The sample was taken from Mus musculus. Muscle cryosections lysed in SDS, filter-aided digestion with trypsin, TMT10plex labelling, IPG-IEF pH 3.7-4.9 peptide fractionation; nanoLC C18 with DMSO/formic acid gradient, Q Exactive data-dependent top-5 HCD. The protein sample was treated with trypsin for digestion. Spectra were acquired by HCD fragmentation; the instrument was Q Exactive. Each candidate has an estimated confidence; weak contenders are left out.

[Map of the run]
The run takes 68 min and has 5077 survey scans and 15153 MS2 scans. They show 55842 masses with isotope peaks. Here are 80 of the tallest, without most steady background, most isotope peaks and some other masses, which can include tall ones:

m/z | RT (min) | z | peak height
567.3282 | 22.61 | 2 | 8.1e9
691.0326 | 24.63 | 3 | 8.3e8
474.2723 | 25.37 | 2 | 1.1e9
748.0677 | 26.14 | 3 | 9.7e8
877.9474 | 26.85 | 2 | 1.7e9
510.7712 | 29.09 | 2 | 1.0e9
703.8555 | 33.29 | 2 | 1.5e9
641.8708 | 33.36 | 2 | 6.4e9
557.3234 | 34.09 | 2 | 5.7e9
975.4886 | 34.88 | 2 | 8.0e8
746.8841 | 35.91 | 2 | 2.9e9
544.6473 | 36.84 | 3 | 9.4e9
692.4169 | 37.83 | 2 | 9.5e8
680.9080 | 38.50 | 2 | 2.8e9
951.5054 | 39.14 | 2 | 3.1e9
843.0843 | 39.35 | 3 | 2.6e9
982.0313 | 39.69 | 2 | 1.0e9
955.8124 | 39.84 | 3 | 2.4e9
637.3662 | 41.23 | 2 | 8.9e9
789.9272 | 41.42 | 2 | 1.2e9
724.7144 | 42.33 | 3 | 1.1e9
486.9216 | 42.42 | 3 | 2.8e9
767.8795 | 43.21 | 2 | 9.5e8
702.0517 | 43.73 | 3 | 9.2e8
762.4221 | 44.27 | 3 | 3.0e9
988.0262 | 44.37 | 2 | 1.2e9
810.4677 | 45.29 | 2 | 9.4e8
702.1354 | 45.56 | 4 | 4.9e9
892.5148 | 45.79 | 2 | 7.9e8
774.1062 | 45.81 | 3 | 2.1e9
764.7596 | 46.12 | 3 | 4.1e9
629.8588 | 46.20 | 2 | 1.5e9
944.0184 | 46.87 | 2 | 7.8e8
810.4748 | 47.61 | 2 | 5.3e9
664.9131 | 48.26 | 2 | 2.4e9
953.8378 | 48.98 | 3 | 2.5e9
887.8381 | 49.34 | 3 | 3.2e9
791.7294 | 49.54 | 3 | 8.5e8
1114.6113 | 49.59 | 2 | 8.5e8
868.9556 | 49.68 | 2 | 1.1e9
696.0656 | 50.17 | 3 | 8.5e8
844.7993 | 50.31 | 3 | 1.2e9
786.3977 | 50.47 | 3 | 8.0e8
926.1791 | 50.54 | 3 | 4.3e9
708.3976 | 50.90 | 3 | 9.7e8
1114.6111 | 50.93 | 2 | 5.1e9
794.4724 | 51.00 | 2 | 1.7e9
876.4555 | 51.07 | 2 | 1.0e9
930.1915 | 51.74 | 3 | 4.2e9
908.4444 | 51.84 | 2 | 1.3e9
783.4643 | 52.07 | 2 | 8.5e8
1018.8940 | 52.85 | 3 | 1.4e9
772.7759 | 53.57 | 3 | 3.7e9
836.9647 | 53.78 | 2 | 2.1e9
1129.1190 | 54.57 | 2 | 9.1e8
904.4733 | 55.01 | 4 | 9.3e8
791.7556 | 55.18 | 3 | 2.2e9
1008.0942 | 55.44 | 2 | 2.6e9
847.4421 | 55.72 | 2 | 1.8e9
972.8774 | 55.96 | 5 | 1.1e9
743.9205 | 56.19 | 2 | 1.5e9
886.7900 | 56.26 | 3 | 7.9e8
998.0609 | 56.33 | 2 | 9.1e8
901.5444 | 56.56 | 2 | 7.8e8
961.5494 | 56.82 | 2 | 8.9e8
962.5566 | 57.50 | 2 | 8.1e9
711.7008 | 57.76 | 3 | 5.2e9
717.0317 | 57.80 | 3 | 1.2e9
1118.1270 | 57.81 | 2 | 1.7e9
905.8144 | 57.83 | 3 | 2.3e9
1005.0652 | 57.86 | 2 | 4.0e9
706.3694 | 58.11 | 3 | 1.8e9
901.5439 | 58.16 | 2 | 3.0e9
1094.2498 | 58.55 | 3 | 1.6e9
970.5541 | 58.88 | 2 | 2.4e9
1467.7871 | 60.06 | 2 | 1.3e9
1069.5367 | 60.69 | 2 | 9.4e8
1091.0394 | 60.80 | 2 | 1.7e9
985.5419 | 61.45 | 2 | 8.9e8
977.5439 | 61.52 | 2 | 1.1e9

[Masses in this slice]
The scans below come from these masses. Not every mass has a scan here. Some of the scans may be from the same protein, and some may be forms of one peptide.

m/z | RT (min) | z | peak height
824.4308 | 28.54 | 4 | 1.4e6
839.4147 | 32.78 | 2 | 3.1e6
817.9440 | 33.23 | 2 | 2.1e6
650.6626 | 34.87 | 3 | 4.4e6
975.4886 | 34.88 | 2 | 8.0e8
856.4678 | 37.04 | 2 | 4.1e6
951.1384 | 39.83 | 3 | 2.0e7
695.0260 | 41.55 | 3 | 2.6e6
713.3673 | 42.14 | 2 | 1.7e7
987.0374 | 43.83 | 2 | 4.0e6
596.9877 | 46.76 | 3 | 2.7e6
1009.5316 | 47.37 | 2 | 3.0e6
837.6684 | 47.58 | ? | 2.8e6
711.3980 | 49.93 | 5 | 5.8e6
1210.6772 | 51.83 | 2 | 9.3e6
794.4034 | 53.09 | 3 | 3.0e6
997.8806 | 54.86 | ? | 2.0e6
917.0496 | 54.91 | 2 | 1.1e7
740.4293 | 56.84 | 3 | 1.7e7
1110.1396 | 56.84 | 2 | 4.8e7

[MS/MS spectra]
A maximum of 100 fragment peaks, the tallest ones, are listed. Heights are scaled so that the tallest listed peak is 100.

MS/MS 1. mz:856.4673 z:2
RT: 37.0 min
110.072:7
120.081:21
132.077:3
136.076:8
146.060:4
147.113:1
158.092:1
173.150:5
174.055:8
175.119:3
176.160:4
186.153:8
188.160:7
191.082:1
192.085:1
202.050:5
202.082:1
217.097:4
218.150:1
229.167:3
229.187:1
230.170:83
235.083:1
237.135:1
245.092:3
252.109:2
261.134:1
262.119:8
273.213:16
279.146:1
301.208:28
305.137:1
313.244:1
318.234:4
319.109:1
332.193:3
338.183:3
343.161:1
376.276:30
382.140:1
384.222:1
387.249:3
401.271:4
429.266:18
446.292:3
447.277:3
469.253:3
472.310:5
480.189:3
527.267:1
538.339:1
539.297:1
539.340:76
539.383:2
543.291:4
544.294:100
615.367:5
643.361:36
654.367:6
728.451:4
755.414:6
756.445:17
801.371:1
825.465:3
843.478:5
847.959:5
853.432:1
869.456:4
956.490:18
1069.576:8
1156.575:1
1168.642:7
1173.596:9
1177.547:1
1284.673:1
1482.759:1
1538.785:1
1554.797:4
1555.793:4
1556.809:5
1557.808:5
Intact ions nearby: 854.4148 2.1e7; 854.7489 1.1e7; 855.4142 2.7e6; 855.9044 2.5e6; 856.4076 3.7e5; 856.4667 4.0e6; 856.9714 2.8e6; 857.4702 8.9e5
Ranked matches:
  (tmt)-AQDVISNTN(deam)YK(tmt) (99%)
From: Nebulin (Neb, A0A571BF58)
Fragment ions: 136.08 imm Y; 202.08 internal SN; 230.17 cleaved tag; 273.21 a1; 301.21 b1; 343.16 internal QDV; 376.28 y1; 401.27 a2; 429.27 b2; 527.27 b3-NH3; 539.34 y2; 544.29 b3; 615.37 a4; 643.36 b4; 654.37 y3; 728.45 a5; 755.41 y4; 756.45 b5; 825.47 b6-H2O; 843.48 b6; 847.96 parent-NH3++; 869.46 y5; 956.49 y6; 1069.58 y7; 1156.58 b9-NH3; 1168.64 y8; 1173.60 b9

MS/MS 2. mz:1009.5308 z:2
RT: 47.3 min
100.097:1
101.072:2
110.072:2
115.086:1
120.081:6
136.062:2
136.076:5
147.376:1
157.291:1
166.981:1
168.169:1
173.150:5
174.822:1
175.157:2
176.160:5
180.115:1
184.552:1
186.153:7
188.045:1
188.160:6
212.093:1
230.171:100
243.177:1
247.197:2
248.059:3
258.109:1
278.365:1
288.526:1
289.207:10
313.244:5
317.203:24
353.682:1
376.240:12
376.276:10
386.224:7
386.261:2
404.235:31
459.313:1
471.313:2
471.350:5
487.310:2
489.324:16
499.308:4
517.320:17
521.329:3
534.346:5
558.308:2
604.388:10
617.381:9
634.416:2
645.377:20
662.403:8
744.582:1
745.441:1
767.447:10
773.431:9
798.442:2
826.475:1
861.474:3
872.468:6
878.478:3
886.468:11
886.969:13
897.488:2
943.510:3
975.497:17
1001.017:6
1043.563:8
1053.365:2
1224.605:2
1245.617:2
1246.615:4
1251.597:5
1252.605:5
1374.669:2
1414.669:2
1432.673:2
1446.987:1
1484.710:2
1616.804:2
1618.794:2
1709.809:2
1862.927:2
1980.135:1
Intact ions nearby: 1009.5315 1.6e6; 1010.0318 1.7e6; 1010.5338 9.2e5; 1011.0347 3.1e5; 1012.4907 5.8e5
Ranked matches:
  (tmt)-SSLQQSDFEYK(tmt)LD (99%)
From: Nebulin (Neb, A0A571BF58)
Fragment ions: 101.07 imm Q; 120.08 imm F; 136.08 imm Y; 230.17 cleaved tag; 289.21 a1; 317.20 b1; 376.24 a2; 386.22 b2-H2O; 404.24 b2; 471.35 internal K(tmt)L; 489.32 a3; 499.31 b3-H2O; 517.32 b3; 521.33 internal YK(tmt); 604.39 y3; 617.38 a4; 634.42 internal YK(tmt)L; 645.38 b4; 745.44 a5; 767.45 y4; 773.43 b5; 878.48 y5-H2O; 886.47 b11++; 886.97 b11++ isotope; 975.50 b7; 1001.02 parent-NH3++; 1043.56 y6; 1245.62 y8; 1251.60 b9; 1252.61 b9 isotope; 1414.67 b10; 1484.71 y10-NH3

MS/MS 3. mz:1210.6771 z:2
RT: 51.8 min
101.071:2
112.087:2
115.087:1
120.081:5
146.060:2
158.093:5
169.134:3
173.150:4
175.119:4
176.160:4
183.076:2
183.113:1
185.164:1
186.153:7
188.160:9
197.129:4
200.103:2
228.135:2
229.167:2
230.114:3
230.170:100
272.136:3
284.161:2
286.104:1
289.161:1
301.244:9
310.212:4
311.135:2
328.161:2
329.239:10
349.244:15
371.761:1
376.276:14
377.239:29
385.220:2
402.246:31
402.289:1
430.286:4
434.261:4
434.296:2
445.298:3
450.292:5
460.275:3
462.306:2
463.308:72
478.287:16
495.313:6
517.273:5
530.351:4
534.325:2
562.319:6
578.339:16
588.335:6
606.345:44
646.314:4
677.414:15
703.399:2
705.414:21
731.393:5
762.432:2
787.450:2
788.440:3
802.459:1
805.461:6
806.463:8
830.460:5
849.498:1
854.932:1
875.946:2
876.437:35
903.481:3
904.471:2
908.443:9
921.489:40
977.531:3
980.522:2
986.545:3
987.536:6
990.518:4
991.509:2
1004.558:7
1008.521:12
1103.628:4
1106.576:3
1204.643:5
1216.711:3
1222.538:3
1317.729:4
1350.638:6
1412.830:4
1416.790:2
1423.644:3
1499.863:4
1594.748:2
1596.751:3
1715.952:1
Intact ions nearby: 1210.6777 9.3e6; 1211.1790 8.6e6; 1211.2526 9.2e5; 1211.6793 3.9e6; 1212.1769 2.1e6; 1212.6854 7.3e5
Ranked matches:
  (tmt)-FTQVTDSPVLVQAQVN(deam)SK(tmt) (99%)
From: Nebulin (Neb, A0A571BF58)
Fragment ions: 101.07 imm Q; 120.08 imm F; 169.13 internal PV-CO; 197.13 internal PV; 200.10 internal QA; 228.14 internal QV; 230.11 internal TQ; 230.17 cleaved tag; 284.16 internal SPV; 310.21 internal PVL; 328.16 internal QAQ; 349.24 a1; 376.28 y1; 377.24 b1; 445.30 y2-H2O; 450.29 a2; 460.28 b2-H2O; 463.31 y2; 478.29 b2; 578.34 y3; 588.34 b3-H2O; 606.35 b3; 705.41 b4; 787.45 y5-H2O; 805.46 y5; 806.46 b5; 903.48 b6-H2O; 904.47 b6-NH3; 921.49 b6; 980.52 a7; 986.55 y7-H2O; 987.54 y7-NH3; 990.52 b7-H2O; 1004.56 y7; 1008.52 b7; 1103.63 y8; 1204.64 b9; 1216.71 y9; 1317.73 b10; 1412.83 y11; 1416.79 b11; 1499.86 y12; 1715.95 y14

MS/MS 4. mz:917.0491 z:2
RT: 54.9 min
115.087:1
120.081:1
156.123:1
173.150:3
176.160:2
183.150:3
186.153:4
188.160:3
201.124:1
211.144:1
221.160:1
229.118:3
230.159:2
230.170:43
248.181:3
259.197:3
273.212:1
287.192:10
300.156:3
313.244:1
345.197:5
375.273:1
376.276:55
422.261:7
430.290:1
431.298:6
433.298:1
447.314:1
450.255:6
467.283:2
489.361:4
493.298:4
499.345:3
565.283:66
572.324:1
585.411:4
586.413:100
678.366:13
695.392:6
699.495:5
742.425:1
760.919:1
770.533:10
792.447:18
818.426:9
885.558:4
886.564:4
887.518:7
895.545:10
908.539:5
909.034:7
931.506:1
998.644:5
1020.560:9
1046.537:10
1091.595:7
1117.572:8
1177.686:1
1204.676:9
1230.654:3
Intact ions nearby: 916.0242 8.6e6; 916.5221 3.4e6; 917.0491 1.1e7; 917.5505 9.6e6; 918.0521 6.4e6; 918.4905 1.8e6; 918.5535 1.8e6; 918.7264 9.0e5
Ranked matches:
  (tmt)-GYDLRIDAIPIK(tmt) via the M+1 peak (90%)
From: Nebulin (Neb, A0A571BF58)
Fragment ions: 183.15 internal IP-CO; 201.12 internal DL-CO; 211.14 internal IP; 229.12 internal DL; 230.17 cleaved tag; 259.20 a1; 287.19 b1; 300.16 internal IDA; 376.28 y1; 422.26 a2; 450.26 b2; 489.36 y2; 565.28 b3; 586.41 y3; 678.37 b4; 699.50 y4; 770.53 y5; 885.56 y6; 886.56 y6 isotope; 998.64 y7

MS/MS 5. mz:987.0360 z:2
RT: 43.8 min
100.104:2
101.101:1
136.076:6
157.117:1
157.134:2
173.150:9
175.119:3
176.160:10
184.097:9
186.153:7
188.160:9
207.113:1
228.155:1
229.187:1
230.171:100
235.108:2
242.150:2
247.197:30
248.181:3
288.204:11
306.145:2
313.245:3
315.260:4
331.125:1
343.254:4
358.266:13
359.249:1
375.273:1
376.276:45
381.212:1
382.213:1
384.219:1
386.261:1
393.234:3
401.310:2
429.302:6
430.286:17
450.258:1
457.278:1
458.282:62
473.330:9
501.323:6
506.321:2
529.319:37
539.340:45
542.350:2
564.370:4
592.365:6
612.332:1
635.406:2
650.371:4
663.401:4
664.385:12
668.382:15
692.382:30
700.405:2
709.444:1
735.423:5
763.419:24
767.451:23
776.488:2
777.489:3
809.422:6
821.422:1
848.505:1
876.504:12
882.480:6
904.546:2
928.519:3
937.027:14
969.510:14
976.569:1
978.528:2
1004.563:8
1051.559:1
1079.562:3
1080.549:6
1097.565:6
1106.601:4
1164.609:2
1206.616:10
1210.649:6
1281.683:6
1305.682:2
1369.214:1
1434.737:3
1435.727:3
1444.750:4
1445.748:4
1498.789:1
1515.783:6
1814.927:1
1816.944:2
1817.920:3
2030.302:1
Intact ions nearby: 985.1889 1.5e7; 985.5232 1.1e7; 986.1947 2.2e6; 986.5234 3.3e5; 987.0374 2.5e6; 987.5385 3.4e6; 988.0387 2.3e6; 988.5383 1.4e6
Ranked matches:
  (tmt)-K(succ)AYALQSDVEYK(tmt) (90%)
From: Nebulin (Neb, A0A571BF58)
Fragment ions: 136.08 imm Y; 207.11 internal AY-CO; 230.17 cleaved tag; 235.11 internal AY; 242.15 internal LQ; 306.15 internal AYA; 331.13 internal QSD; 358.27 y1-H2O; 359.25 y1-NH3; 376.28 y1; 430.29 a1; 458.28 b1; 501.32 a2; 529.32 b2; 539.34 y2; 650.37 y3-H2O; 664.39 a3; 668.38 y3; 692.38 b3; 735.42 a4; 763.42 b4; 767.45 y4; 848.51 a5; 876.50 b5; 882.48 y5; 969.51 y6; 976.57 a6; 978.53 parent-NH3++; 1004.56 b6; 1079.56 y7-H2O; 1080.55 y7-NH3; 1097.57 y7; 1206.62 b8; 1210.65 y8; 1281.68 y9; 1305.68 b9; 1434.74 b10; 1444.75 y10; 1445.75 y10 isotope; 1515.78 y11

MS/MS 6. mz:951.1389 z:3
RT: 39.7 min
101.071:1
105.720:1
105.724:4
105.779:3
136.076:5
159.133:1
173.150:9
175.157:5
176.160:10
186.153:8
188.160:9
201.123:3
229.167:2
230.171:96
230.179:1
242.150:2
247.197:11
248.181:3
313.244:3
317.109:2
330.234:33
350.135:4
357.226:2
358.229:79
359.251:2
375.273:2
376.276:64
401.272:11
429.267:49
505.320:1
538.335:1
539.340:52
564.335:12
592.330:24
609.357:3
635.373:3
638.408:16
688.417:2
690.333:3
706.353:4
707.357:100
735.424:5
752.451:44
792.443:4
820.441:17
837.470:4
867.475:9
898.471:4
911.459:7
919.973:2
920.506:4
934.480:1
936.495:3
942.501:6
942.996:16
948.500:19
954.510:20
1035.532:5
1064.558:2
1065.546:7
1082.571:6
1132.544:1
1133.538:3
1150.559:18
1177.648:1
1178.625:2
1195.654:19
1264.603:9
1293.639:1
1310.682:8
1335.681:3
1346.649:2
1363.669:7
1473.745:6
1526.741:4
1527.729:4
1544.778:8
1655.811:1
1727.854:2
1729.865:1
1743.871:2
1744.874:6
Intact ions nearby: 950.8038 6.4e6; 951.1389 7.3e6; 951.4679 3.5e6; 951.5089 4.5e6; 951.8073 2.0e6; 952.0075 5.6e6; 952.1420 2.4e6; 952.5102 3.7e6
Ranked matches:
  (tmt)-QAYDLQSDNMYK(tmt)SDLQWMR via the M+1 peak (99%)
From: Nebulin (Neb, A0A571BF58)
Fragment ions: 101.07 imm Q; 136.08 imm Y; 230.17 cleaved tag; 242.15 internal LQ; 317.11 internal SDN; 330.23 a1; 350.14 internal AYD; 358.23 b1; 401.27 a2; 429.27 b2; 564.34 a3; 592.33 b3; 690.33 b4-NH3; 707.36 b4; 792.44 a5; 820.44 b5; 920.51 a6; 948.50 b6; 1035.53 b7; 1132.54 b8-H2O; 1133.54 b8-NH3; 1150.56 b8; 1264.60 b9

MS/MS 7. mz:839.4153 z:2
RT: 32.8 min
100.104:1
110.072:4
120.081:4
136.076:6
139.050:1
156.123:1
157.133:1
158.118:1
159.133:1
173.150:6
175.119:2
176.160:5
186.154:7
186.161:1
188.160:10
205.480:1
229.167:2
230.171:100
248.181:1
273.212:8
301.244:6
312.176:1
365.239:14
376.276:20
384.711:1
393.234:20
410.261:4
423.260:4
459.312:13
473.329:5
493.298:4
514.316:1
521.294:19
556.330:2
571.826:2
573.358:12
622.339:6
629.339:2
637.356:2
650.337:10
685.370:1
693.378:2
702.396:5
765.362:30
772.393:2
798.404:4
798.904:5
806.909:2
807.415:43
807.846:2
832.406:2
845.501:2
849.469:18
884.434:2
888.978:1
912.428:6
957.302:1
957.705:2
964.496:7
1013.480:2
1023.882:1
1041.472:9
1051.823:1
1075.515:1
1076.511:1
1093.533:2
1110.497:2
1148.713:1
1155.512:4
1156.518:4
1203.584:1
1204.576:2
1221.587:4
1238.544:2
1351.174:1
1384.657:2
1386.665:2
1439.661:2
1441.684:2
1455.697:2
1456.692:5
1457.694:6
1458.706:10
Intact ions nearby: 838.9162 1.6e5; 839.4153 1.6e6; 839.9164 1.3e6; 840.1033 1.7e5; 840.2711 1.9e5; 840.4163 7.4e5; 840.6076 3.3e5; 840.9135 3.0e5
Ranked matches:
  (tmt)-YQEDFENM(ox)K(tmt) (99%)
From: Nebulin (Neb, A0A571BF58)
Fragment ions: 120.08 imm F; 136.08 imm Y; 230.17 cleaved tag; 365.24 a1; 376.28 y1; 393.23 b1; 459.31 y2-CH4SO; 493.30 a2; 521.29 b2; 573.36 y3-CH4SO; 622.34 a3; 637.36 y3; 650.34 b3; 702.40 y4-CH4SO; 765.36 b4; 807.42 parent-CH4SO++; 849.47 y5-CH4SO; 884.43 a5; 912.43 b5; 964.50 y6-CH4SO; 1013.48 a6; 1041.47 b6; 1093.53 y7-CH4SO; 1155.51 b7; 1156.52 b7 isotope

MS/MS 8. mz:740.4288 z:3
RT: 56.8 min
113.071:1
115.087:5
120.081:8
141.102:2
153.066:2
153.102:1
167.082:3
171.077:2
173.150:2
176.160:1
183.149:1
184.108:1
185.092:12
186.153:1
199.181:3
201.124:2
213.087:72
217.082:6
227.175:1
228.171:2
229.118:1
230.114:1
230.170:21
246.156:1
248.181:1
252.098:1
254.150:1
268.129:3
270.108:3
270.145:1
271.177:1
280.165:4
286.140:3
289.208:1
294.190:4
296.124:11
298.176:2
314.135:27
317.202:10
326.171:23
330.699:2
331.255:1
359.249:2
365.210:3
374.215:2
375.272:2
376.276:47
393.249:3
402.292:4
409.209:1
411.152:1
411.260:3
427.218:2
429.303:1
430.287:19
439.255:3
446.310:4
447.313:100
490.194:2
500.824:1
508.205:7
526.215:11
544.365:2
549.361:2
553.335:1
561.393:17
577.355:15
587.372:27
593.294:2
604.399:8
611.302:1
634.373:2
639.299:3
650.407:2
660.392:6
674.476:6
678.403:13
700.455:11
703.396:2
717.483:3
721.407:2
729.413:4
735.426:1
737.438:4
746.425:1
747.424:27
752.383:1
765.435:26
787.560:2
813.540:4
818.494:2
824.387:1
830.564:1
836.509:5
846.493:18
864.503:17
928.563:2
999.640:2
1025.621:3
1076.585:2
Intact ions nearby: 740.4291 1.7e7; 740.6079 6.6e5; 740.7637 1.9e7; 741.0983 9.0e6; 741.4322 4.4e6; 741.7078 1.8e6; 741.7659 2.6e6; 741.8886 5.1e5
Ranked matches:
  (tmt)-SIFTSVPDTPDLLR(cit)AK(tmt) (90%)
From: Nebulin (Neb, A0A571BF58)
Fragment ions: 120.08 imm F; 185.09 internal PD-CO; 199.18 internal LL-CO; 201.12 internal DL-CO; 213.09 internal PD; 217.08 internal DT; 227.18 internal LL; 229.12 internal DL; 230.17 cleaved tag; 271.18 internal LR(cit); 289.21 a1; 294.19 y3-NH3++; 296.12 internal PDT-H2O; 314.14 internal PDT; 317.20 b1; 326.17 internal PDL; 359.25 y4++; 376.28 y1; 402.29 a2; 427.22 internal TPDL; 429.30 y2-H2O; 430.29 b2; 439.26 internal PDLL; 447.31 y2; 526.22 internal PDTPD; 549.36 a3; 577.36 b3; 587.37 y3-NH3; 604.40 y3; 639.30 internal PDTPDL; 650.41 a4; 660.39 b4-H2O; 678.40 b4; 700.46 y4-NH3; 717.48 y4; 737.44 a5; 747.42 b5-H2O; 765.44 b5; 813.54 y5-NH3; 830.56 y5; 836.51 a6; 846.49 b6-H2O; 864.50 b6; 928.56 y6-NH3; 1025.62 y7-NH3; 1076.59 b8

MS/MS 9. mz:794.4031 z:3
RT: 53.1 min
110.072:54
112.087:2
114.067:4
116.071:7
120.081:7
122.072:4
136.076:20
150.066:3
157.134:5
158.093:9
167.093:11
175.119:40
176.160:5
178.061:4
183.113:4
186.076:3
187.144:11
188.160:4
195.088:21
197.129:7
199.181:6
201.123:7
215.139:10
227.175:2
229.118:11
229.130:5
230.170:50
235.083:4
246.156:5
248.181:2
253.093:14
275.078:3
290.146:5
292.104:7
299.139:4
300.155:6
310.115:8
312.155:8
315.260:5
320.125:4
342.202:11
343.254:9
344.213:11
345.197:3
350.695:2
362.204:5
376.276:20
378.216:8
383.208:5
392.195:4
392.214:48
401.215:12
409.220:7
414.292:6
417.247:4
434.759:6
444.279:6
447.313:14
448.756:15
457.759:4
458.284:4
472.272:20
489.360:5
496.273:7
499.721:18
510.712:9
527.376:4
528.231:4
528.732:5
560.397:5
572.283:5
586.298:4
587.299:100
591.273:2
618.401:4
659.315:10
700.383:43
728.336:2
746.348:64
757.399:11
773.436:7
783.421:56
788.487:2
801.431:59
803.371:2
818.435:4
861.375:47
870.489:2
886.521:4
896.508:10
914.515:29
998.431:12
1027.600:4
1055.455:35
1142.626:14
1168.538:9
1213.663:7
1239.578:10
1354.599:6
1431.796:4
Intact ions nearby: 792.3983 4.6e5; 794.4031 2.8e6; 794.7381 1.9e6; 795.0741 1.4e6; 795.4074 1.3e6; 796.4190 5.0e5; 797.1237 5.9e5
Ranked matches:
  (tmt)-NGADLTLLDALGHDSSYYAR (99%)
From: Uveal autoantigen with coiled-coil domains and ankyrin repeats (Uaca, Q8CGB3)
Fragment ions: 110.07 imm H; 112.09 imm R-NH3; 136.08 imm Y; 158.09 y1-NH3; 167.09 internal GH-CO; 175.12 y1; 187.14 internal LT-CO; 195.09 internal GH; 197.13 internal LT-H2O; 199.18 internal LL-CO; 201.12 internal DL-CO; 215.14 internal LT; 227.18 internal LL; 229.12 internal DL; 229.13 y2-NH3; 230.17 cleaved tag; 246.16 y2; 253.09 internal HD; 300.16 internal ADL; 310.12 internal GHD; 342.20 internal LLD; 344.21 b1; 392.20 y3-NH3; 409.22 y3; 444.28 a3; 472.27 b3; 499.72 y8++; 528.23 y9++; 572.28 y4; 587.30 b4; 659.32 y5; 700.38 b5; 728.34 y6-H2O; 746.35 y6; 773.44 a6; 783.42 b6-H2O; 801.43 b6; 818.44 b14++; 861.38 y7; 886.52 a7; 896.51 b7-H2O; 914.52 b7; 998.43 y8; 1027.60 b8; 1055.46 y9; 1142.63 b9; 1168.54 y10; 1213.66 b10; 1239.58 y11; 1354.60 y12

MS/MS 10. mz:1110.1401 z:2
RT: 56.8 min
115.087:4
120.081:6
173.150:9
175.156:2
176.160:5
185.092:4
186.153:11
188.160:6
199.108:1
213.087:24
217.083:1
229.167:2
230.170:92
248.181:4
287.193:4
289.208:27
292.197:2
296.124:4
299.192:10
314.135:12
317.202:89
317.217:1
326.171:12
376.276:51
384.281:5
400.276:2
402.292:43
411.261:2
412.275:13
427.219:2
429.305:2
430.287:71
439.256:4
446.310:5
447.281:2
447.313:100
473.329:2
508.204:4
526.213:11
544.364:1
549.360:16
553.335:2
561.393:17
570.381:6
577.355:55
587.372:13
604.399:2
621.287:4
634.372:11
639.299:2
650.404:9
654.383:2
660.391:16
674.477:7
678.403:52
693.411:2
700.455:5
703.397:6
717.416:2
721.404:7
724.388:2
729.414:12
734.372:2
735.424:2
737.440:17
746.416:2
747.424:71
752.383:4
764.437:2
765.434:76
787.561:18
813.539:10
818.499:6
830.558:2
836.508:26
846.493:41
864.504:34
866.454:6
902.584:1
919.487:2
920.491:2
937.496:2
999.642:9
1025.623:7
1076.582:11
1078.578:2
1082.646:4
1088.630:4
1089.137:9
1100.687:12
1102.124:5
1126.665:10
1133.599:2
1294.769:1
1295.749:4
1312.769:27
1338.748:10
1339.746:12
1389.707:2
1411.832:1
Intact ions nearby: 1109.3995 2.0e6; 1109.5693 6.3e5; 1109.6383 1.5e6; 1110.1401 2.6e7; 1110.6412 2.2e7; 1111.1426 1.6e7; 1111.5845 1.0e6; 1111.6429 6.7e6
Ranked matches:
  (tmt)-SIFTSVPDTPDLLRAK(tmt) via the M+1 peak (90%)
From: Nebulin (Neb, A0A571BF58)
Fragment ions: 120.08 imm F; 185.09 internal PD-CO; 199.11 internal TP; 213.09 internal PD; 217.08 internal DT; 230.17 cleaved tag; 289.21 a1; 296.12 internal PDT-H2O; 314.14 internal PDT; 317.20 b1; 326.17 internal PDL; 376.28 y1; 402.29 a2; 412.28 b2-H2O; 427.22 internal TPDL; 429.31 y2-H2O; 430.29 b2; 439.26 internal PDLL; 447.31 y2; 526.21 internal PDTPD; 549.36 a3; 577.36 b3; 639.30 internal PDTPDL; 650.40 a4; 660.39 b4-H2O; 678.40 b4; 737.44 a5; 747.42 b5-H2O; 765.43 b5; 836.51 a6; 846.49 b6-H2O; 864.50 b6; 1076.58 b8; 1389.71 b11

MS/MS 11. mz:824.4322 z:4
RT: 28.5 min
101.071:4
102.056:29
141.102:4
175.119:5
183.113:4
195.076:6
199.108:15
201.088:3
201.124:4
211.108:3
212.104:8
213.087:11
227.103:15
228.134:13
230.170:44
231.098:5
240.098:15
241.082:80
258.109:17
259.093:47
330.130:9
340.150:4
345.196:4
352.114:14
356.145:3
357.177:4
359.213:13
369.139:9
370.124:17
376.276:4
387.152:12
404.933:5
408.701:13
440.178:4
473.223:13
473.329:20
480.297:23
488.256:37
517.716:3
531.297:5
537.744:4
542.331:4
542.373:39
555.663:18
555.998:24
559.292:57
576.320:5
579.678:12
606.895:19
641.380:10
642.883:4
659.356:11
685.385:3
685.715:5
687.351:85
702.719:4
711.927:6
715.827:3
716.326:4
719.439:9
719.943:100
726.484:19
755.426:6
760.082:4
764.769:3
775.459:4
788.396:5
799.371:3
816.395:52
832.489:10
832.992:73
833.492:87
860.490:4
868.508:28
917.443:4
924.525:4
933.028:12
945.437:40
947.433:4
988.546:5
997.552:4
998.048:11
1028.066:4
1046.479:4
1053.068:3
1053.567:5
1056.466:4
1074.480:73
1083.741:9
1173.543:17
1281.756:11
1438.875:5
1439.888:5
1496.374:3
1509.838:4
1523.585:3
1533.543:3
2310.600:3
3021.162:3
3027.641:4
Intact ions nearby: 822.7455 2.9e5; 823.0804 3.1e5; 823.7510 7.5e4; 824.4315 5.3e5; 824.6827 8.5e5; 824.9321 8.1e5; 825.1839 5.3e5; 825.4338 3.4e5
Ranked matches:
  (tmt)-EEAQEEEVQEEAPEPEEK(tmt)PRPK(tmt) (99%)
From: a variant or close relative of Troponin T, fast skeletal muscle (Tnnt3, Q9QZ47)
Fragment ions: 101.07 imm Q; 102.06 imm E; 199.11 internal PE-CO; 201.09 internal EA; 227.10 internal PE; 228.13 internal VQ; 230.17 cleaved tag; 231.10 internal EE-CO; 240.10 internal QE-H2O; 241.08 internal EE-H2O; 258.11 internal QE; 259.09 internal EE; 330.13 internal EEA; 356.15 internal EPE; 357.18 internal EVQ; 359.21 b1; 369.14 internal QEE-H2O; 376.28 y1; 387.15 internal QEE; 404.93 y6+++; 473.33 y2; 480.30 y8+++; 488.26 b2; 531.30 a3; 542.37 y5++; 555.66 y10+++; 556.00 y10+++ isotope; 559.29 b3; 606.90 y6++; 659.36 a4; 687.35 b4; 719.94 y8++; 726.48 y4; 775.46 y9-H2O++; 788.40 a5; 799.37 b5-NH3; 816.40 b5; 832.99 y10++; 833.49 y10++ isotope; 868.51 y11++; 917.44 a6; 924.53 y12-NH3++; 933.03 y12++; 945.44 b6; 988.55 y13-H2O++; 997.55 y13++; 1046.48 a7; 1053.07 y14-NH3++; 1053.57 y14-NH3++ isotope; 1056.47 b7-H2O; 1074.48 b7; 1083.74 y5; 1173.54 b8; 1438.88 y8; 1439.89 y8 isotope

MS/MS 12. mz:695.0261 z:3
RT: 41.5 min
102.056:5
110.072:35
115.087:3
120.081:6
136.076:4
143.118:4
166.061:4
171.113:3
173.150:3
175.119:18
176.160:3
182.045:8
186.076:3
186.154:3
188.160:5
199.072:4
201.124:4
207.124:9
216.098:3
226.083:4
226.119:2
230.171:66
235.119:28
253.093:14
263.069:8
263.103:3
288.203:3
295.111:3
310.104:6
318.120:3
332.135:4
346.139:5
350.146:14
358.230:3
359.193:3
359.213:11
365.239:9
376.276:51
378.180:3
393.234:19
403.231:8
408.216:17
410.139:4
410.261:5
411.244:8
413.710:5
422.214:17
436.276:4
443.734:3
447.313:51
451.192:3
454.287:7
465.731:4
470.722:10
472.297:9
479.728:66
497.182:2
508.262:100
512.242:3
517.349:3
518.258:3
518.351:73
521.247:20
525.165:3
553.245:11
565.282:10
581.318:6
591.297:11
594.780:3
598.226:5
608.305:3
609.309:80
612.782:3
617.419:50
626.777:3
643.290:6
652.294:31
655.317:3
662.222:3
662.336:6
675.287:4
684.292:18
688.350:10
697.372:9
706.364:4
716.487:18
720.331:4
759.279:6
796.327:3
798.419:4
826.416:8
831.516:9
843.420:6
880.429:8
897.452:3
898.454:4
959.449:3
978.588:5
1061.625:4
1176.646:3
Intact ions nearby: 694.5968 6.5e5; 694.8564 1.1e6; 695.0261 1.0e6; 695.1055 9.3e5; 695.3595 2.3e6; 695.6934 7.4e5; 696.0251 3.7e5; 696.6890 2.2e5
Ranked matches:
  (tmt)-YN(deam)TPHDM(ox)FDVVAAK(tmt) (99%)
From: Nebulin (Neb, A0A571BF58)
Fragment ions: 110.07 imm H; 120.08 imm F; 136.08 imm Y; 143.12 internal VA-CO; 171.11 internal VA; 207.12 internal PH-CO; 230.17 cleaved tag; 235.12 internal PH; 253.09 internal HD; 263.07 internal DM(ox); 263.10 internal FD; 295.11 internal M(ox)F; 350.15 internal PHD; 365.24 a1; 376.28 y1; 393.23 b1; 410.14 internal DM(ox)F; 422.21 b5++; 447.31 y2; 451.19 internal N(deam)TPH; 470.72 b6-H2O++; 479.73 b6++; 497.18 internal PHDM(ox); 508.26 b2; 518.35 y3; 525.17 internal DM(ox)FD; 553.25 b7++; 581.32 a3; 591.30 b3-H2O; 609.31 b3; 617.42 y4; 626.78 b8++; 675.29 b9-H2O++; 684.29 b9++; 688.35 b4-H2O; 706.36 b4; 716.49 y5; 759.28 internal PHDM(ox)FD; 831.52 y6; 843.42 b5; 978.59 y7; 1061.63 y8-CH4SO; 1176.65 y9-CH4SO

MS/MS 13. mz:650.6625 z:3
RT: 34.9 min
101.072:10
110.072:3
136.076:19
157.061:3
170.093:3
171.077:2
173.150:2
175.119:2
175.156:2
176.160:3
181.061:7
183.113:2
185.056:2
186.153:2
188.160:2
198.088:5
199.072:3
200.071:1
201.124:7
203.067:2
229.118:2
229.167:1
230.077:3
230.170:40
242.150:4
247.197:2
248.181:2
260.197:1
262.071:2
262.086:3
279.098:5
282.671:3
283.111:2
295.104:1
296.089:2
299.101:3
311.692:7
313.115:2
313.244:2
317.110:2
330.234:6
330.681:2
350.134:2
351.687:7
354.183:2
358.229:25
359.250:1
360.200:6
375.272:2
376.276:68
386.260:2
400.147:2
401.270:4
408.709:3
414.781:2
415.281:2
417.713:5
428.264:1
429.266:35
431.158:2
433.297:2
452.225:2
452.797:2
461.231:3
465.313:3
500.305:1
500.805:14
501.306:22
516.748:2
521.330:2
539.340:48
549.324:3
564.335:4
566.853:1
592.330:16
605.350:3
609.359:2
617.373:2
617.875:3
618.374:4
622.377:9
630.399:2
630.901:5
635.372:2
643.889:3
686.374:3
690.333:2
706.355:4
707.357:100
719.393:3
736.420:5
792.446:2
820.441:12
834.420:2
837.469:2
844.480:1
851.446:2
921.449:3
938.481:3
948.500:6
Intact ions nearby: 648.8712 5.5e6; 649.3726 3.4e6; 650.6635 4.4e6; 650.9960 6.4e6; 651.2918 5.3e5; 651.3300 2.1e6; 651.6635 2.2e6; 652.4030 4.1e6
Ranked matches:
  (tmt)-QAYDLQSDNM(ox)YK(tmt) (99%)
From: Nebulin (Neb, A0A571BF58)
Fragment ions: 101.07 imm Q; 136.08 imm Y; 185.06 internal SD-H2O; 201.12 internal DL-CO; 203.07 internal SD; 229.12 internal DL; 230.08 internal DN; 230.17 cleaved tag; 242.15 internal LQ; 262.09 internal NM(ox); 279.10 internal YD; 299.10 internal SDN-H2O; 317.11 internal SDN; 330.23 a1; 350.13 internal AYD; 358.23 b1; 359.25 y1-NH3; 376.28 y1; 401.27 a2; 429.27 b2; 521.33 y2-H2O; 539.34 y2; 564.34 a3; 592.33 b3; 622.38 y3-CH4SO; 686.37 y3; 690.33 b4-NH3; 707.36 b4; 736.42 y4-CH4SO; 792.45 a5; 820.44 b5; 851.45 y5-CH4SO; 938.48 y6-CH4SO; 948.50 b6

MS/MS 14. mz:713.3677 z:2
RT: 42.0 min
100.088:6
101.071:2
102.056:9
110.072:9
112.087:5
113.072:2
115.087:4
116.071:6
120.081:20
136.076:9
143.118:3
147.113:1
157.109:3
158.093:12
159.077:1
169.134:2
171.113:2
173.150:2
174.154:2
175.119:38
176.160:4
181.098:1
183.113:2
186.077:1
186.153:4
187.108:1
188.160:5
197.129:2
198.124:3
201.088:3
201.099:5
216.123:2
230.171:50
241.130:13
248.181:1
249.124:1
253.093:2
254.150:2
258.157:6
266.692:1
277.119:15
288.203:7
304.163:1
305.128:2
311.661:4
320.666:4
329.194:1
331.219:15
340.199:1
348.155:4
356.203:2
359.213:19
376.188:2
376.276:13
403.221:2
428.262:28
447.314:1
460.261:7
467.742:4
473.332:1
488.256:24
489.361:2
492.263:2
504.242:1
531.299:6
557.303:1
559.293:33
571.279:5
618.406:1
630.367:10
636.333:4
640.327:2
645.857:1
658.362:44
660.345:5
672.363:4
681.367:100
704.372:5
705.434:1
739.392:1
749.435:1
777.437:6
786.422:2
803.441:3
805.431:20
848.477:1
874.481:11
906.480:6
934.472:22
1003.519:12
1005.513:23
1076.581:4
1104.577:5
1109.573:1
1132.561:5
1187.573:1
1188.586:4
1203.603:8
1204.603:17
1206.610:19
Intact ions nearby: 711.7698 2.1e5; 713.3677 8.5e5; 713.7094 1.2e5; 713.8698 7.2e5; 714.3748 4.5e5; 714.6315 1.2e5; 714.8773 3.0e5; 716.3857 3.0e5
Ranked matches:
  (tmt)-EEAVFEAVM(ox)R (99%)
From: Kelch-like protein 40 (Klhl40, Q9D783)
Fragment ions: 102.06 imm E; 112.09 imm R-NH3; 120.08 imm F; 157.11 y1-H2O; 158.09 y1-NH3; 175.12 y1; 230.17 cleaved tag; 258.16 y2-CH4SO; 305.13 y2-NH3; 331.22 a1; 348.16 internal FEA; 359.21 b1; 376.19 internal VFE; 428.26 y4-CH4SO; 460.26 a2; 488.26 b2; 492.26 y4; 531.30 a3; 557.30 y5-CH4SO; 559.29 b3; 630.37 a4; 658.36 b4; 681.37 parent-CH4SO++; 704.37 y6-CH4SO; 777.44 a5; 803.44 y7-CH4SO; 805.43 b5; 874.48 y8-CH4SO; 906.48 a6; 934.47 b6; 1003.52 y9-CH4SO; 1005.51 b7; 1076.58 a8; 1104.58 b8

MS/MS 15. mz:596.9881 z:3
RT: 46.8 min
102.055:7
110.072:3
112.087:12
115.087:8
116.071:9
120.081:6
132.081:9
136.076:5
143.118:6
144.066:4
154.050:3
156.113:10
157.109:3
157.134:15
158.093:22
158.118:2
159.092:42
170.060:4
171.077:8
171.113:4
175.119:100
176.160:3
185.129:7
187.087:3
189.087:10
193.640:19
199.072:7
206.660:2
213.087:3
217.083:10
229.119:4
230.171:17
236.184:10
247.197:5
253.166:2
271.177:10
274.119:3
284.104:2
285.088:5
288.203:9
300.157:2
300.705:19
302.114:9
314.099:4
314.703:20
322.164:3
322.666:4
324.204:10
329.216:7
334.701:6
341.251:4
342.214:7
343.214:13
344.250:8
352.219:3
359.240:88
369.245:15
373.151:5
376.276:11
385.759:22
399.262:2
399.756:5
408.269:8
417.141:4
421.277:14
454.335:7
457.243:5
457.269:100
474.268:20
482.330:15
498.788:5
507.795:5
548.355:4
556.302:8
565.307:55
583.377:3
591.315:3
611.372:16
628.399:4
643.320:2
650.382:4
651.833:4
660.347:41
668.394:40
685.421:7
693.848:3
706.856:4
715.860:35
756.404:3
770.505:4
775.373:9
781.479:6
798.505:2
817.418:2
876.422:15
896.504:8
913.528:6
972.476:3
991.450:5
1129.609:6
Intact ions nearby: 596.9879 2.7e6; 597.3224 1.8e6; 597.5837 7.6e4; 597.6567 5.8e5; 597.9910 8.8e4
Ranked matches:
  (tmt)-RLEGLDTDWDALR (99%)
From: Spectrin beta chain, erythrocytic (Sptb, P15508)
Fragment ions: 102.06 imm E; 112.09 imm R-NH3; 143.12 internal GL-CO; 157.11 y1-H2O; 157.13 internal AL-CO; 158.09 y1-NH3; 159.09 imm W; 171.11 internal GL; 175.12 y1; 185.13 internal AL; 189.09 internal DT-CO; 193.64 b1++; 199.07 internal DT-H2O; 217.08 internal DT; 229.12 internal LD; 230.17 cleaved tag; 271.18 y2-NH3; 274.12 internal DW-CO; 288.20 y2; 300.16 internal LEG; 302.11 internal DW; 314.70 b3++; 322.16 y5-NH3++; 334.70 b4-NH3++; 342.21 y3-NH3; 343.21 b4++; 359.24 y3; 373.15 internal WDA; 399.76 b5++; 417.14 internal DWD; 457.24 y4-NH3; 457.27 b6++; 474.27 y4; 482.33 b2-NH3; 498.79 b7-H2O++; 507.80 b7++; 556.30 b8-H2O++; 565.31 b8++; 591.32 parent-NH3+++; 611.37 b3-NH3; 628.40 b3; 643.32 y5-NH3; 660.35 y5; 668.39 b4-NH3; 685.42 b4; 706.86 b10-H2O++; 715.86 b10++; 770.51 a5; 775.37 y6; 781.48 b5-NH3; 798.51 b5; 876.42 y7; 896.50 b6-NH3; 913.53 b6; 991.45 y8; 1129.61 b8

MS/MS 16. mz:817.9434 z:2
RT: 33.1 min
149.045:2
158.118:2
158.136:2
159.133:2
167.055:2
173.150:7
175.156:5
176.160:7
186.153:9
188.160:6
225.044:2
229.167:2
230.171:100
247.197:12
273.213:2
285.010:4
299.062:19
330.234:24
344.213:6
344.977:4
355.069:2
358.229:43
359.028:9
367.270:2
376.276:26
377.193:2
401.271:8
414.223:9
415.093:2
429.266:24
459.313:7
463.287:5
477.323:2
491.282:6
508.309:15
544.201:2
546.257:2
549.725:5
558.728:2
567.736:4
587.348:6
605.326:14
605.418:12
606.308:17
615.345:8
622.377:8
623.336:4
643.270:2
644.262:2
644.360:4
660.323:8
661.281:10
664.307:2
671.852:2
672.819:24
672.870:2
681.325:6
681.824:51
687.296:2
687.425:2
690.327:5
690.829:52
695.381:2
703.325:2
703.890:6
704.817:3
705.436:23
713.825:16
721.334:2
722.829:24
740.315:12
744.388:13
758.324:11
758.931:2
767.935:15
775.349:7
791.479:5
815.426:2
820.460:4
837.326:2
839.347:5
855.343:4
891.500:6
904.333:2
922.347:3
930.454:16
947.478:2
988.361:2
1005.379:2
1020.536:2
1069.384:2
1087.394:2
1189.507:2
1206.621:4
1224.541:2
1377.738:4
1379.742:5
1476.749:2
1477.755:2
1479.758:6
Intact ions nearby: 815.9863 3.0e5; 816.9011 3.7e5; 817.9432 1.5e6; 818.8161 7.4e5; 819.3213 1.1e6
Ranked matches:
  (tmt)-QAWEADK(succ)TK(tmt) (90%)
From: Nebulin (Neb, A0A571BF58)
Fragment ions: 230.17 cleaved tag; 330.23 a1; 358.23 b1; 376.28 y1; 401.27 a2; 429.27 b2; 459.31 y2-H2O; 477.32 y2; 587.35 a3; 615.35 b3; 687.43 y3-H2O; 705.44 y3; 744.39 b4; 815.43 b5; 820.46 y4; 891.50 y5; 930.45 b6; 1020.54 y6; 1206.62 y7

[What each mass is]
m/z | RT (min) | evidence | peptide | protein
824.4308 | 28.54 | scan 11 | (tmt)-EEAQEEEVQEEAPEPEEK(tmt)PRPK(tmt) | a variant or close relative of Tnnt3
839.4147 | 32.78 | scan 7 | (tmt)-YQEDFENM(ox)K(tmt) | Neb
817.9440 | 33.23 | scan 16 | (tmt)-QAWEADK(succ)TK(tmt) | Neb
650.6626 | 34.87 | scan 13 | (tmt)-QAYDLQSDNM(ox)YK(tmt) | Neb
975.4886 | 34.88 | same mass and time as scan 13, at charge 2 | (tmt)-QAYDLQSDNM(ox)YK(tmt) | Neb
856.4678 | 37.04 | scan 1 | (tmt)-AQDVISNTN(deam)YK(tmt) | Neb
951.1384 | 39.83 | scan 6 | (tmt)-QAYDLQSDNMYK(tmt)SDLQWMR via the M+1 peak | Neb
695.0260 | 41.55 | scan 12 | (tmt)-YN(deam)TPHDM(ox)FDVVAAK(tmt) | Neb
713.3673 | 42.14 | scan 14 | (tmt)-EEAVFEAVM(ox)R | Klhl40
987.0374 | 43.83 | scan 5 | (tmt)-K(succ)AYALQSDVEYK(tmt) | Neb
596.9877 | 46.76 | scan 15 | (tmt)-RLEGLDTDWDALR | Sptb
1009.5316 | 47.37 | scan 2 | (tmt)-SSLQQSDFEYK(tmt)LD | Neb
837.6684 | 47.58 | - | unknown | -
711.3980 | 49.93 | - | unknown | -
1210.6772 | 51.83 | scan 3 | (tmt)-FTQVTDSPVLVQAQVN(deam)SK(tmt) | Neb
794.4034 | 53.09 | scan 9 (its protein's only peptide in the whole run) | (tmt)-NGADLTLLDALGHDSSYYAR | Uaca (rests on one peptide)
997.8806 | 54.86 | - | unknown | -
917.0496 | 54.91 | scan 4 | (tmt)-GYDLRIDAIPIK(tmt) via the M+1 peak | Neb
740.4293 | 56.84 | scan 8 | (tmt)-SIFTSVPDTPDLLR(cit)AK(tmt) | Neb
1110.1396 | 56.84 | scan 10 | (tmt)-SIFTSVPDTPDLLRAK(tmt) via the M+1 peak | Neb

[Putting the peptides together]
- Scans 1, 2, 3, 4, 5, 6, 7, 8, 10, 12, 13 and 16: 11 peptides of Nebulin (Neb, A0A571BF58). These scans cover residues 307-315, 497-514, 933-944, 1058-1069, 1132-1145, 1147-1157, 1990-1998, 2883-2901, 5894-5909 and 6332-6344 of its 7523 residues.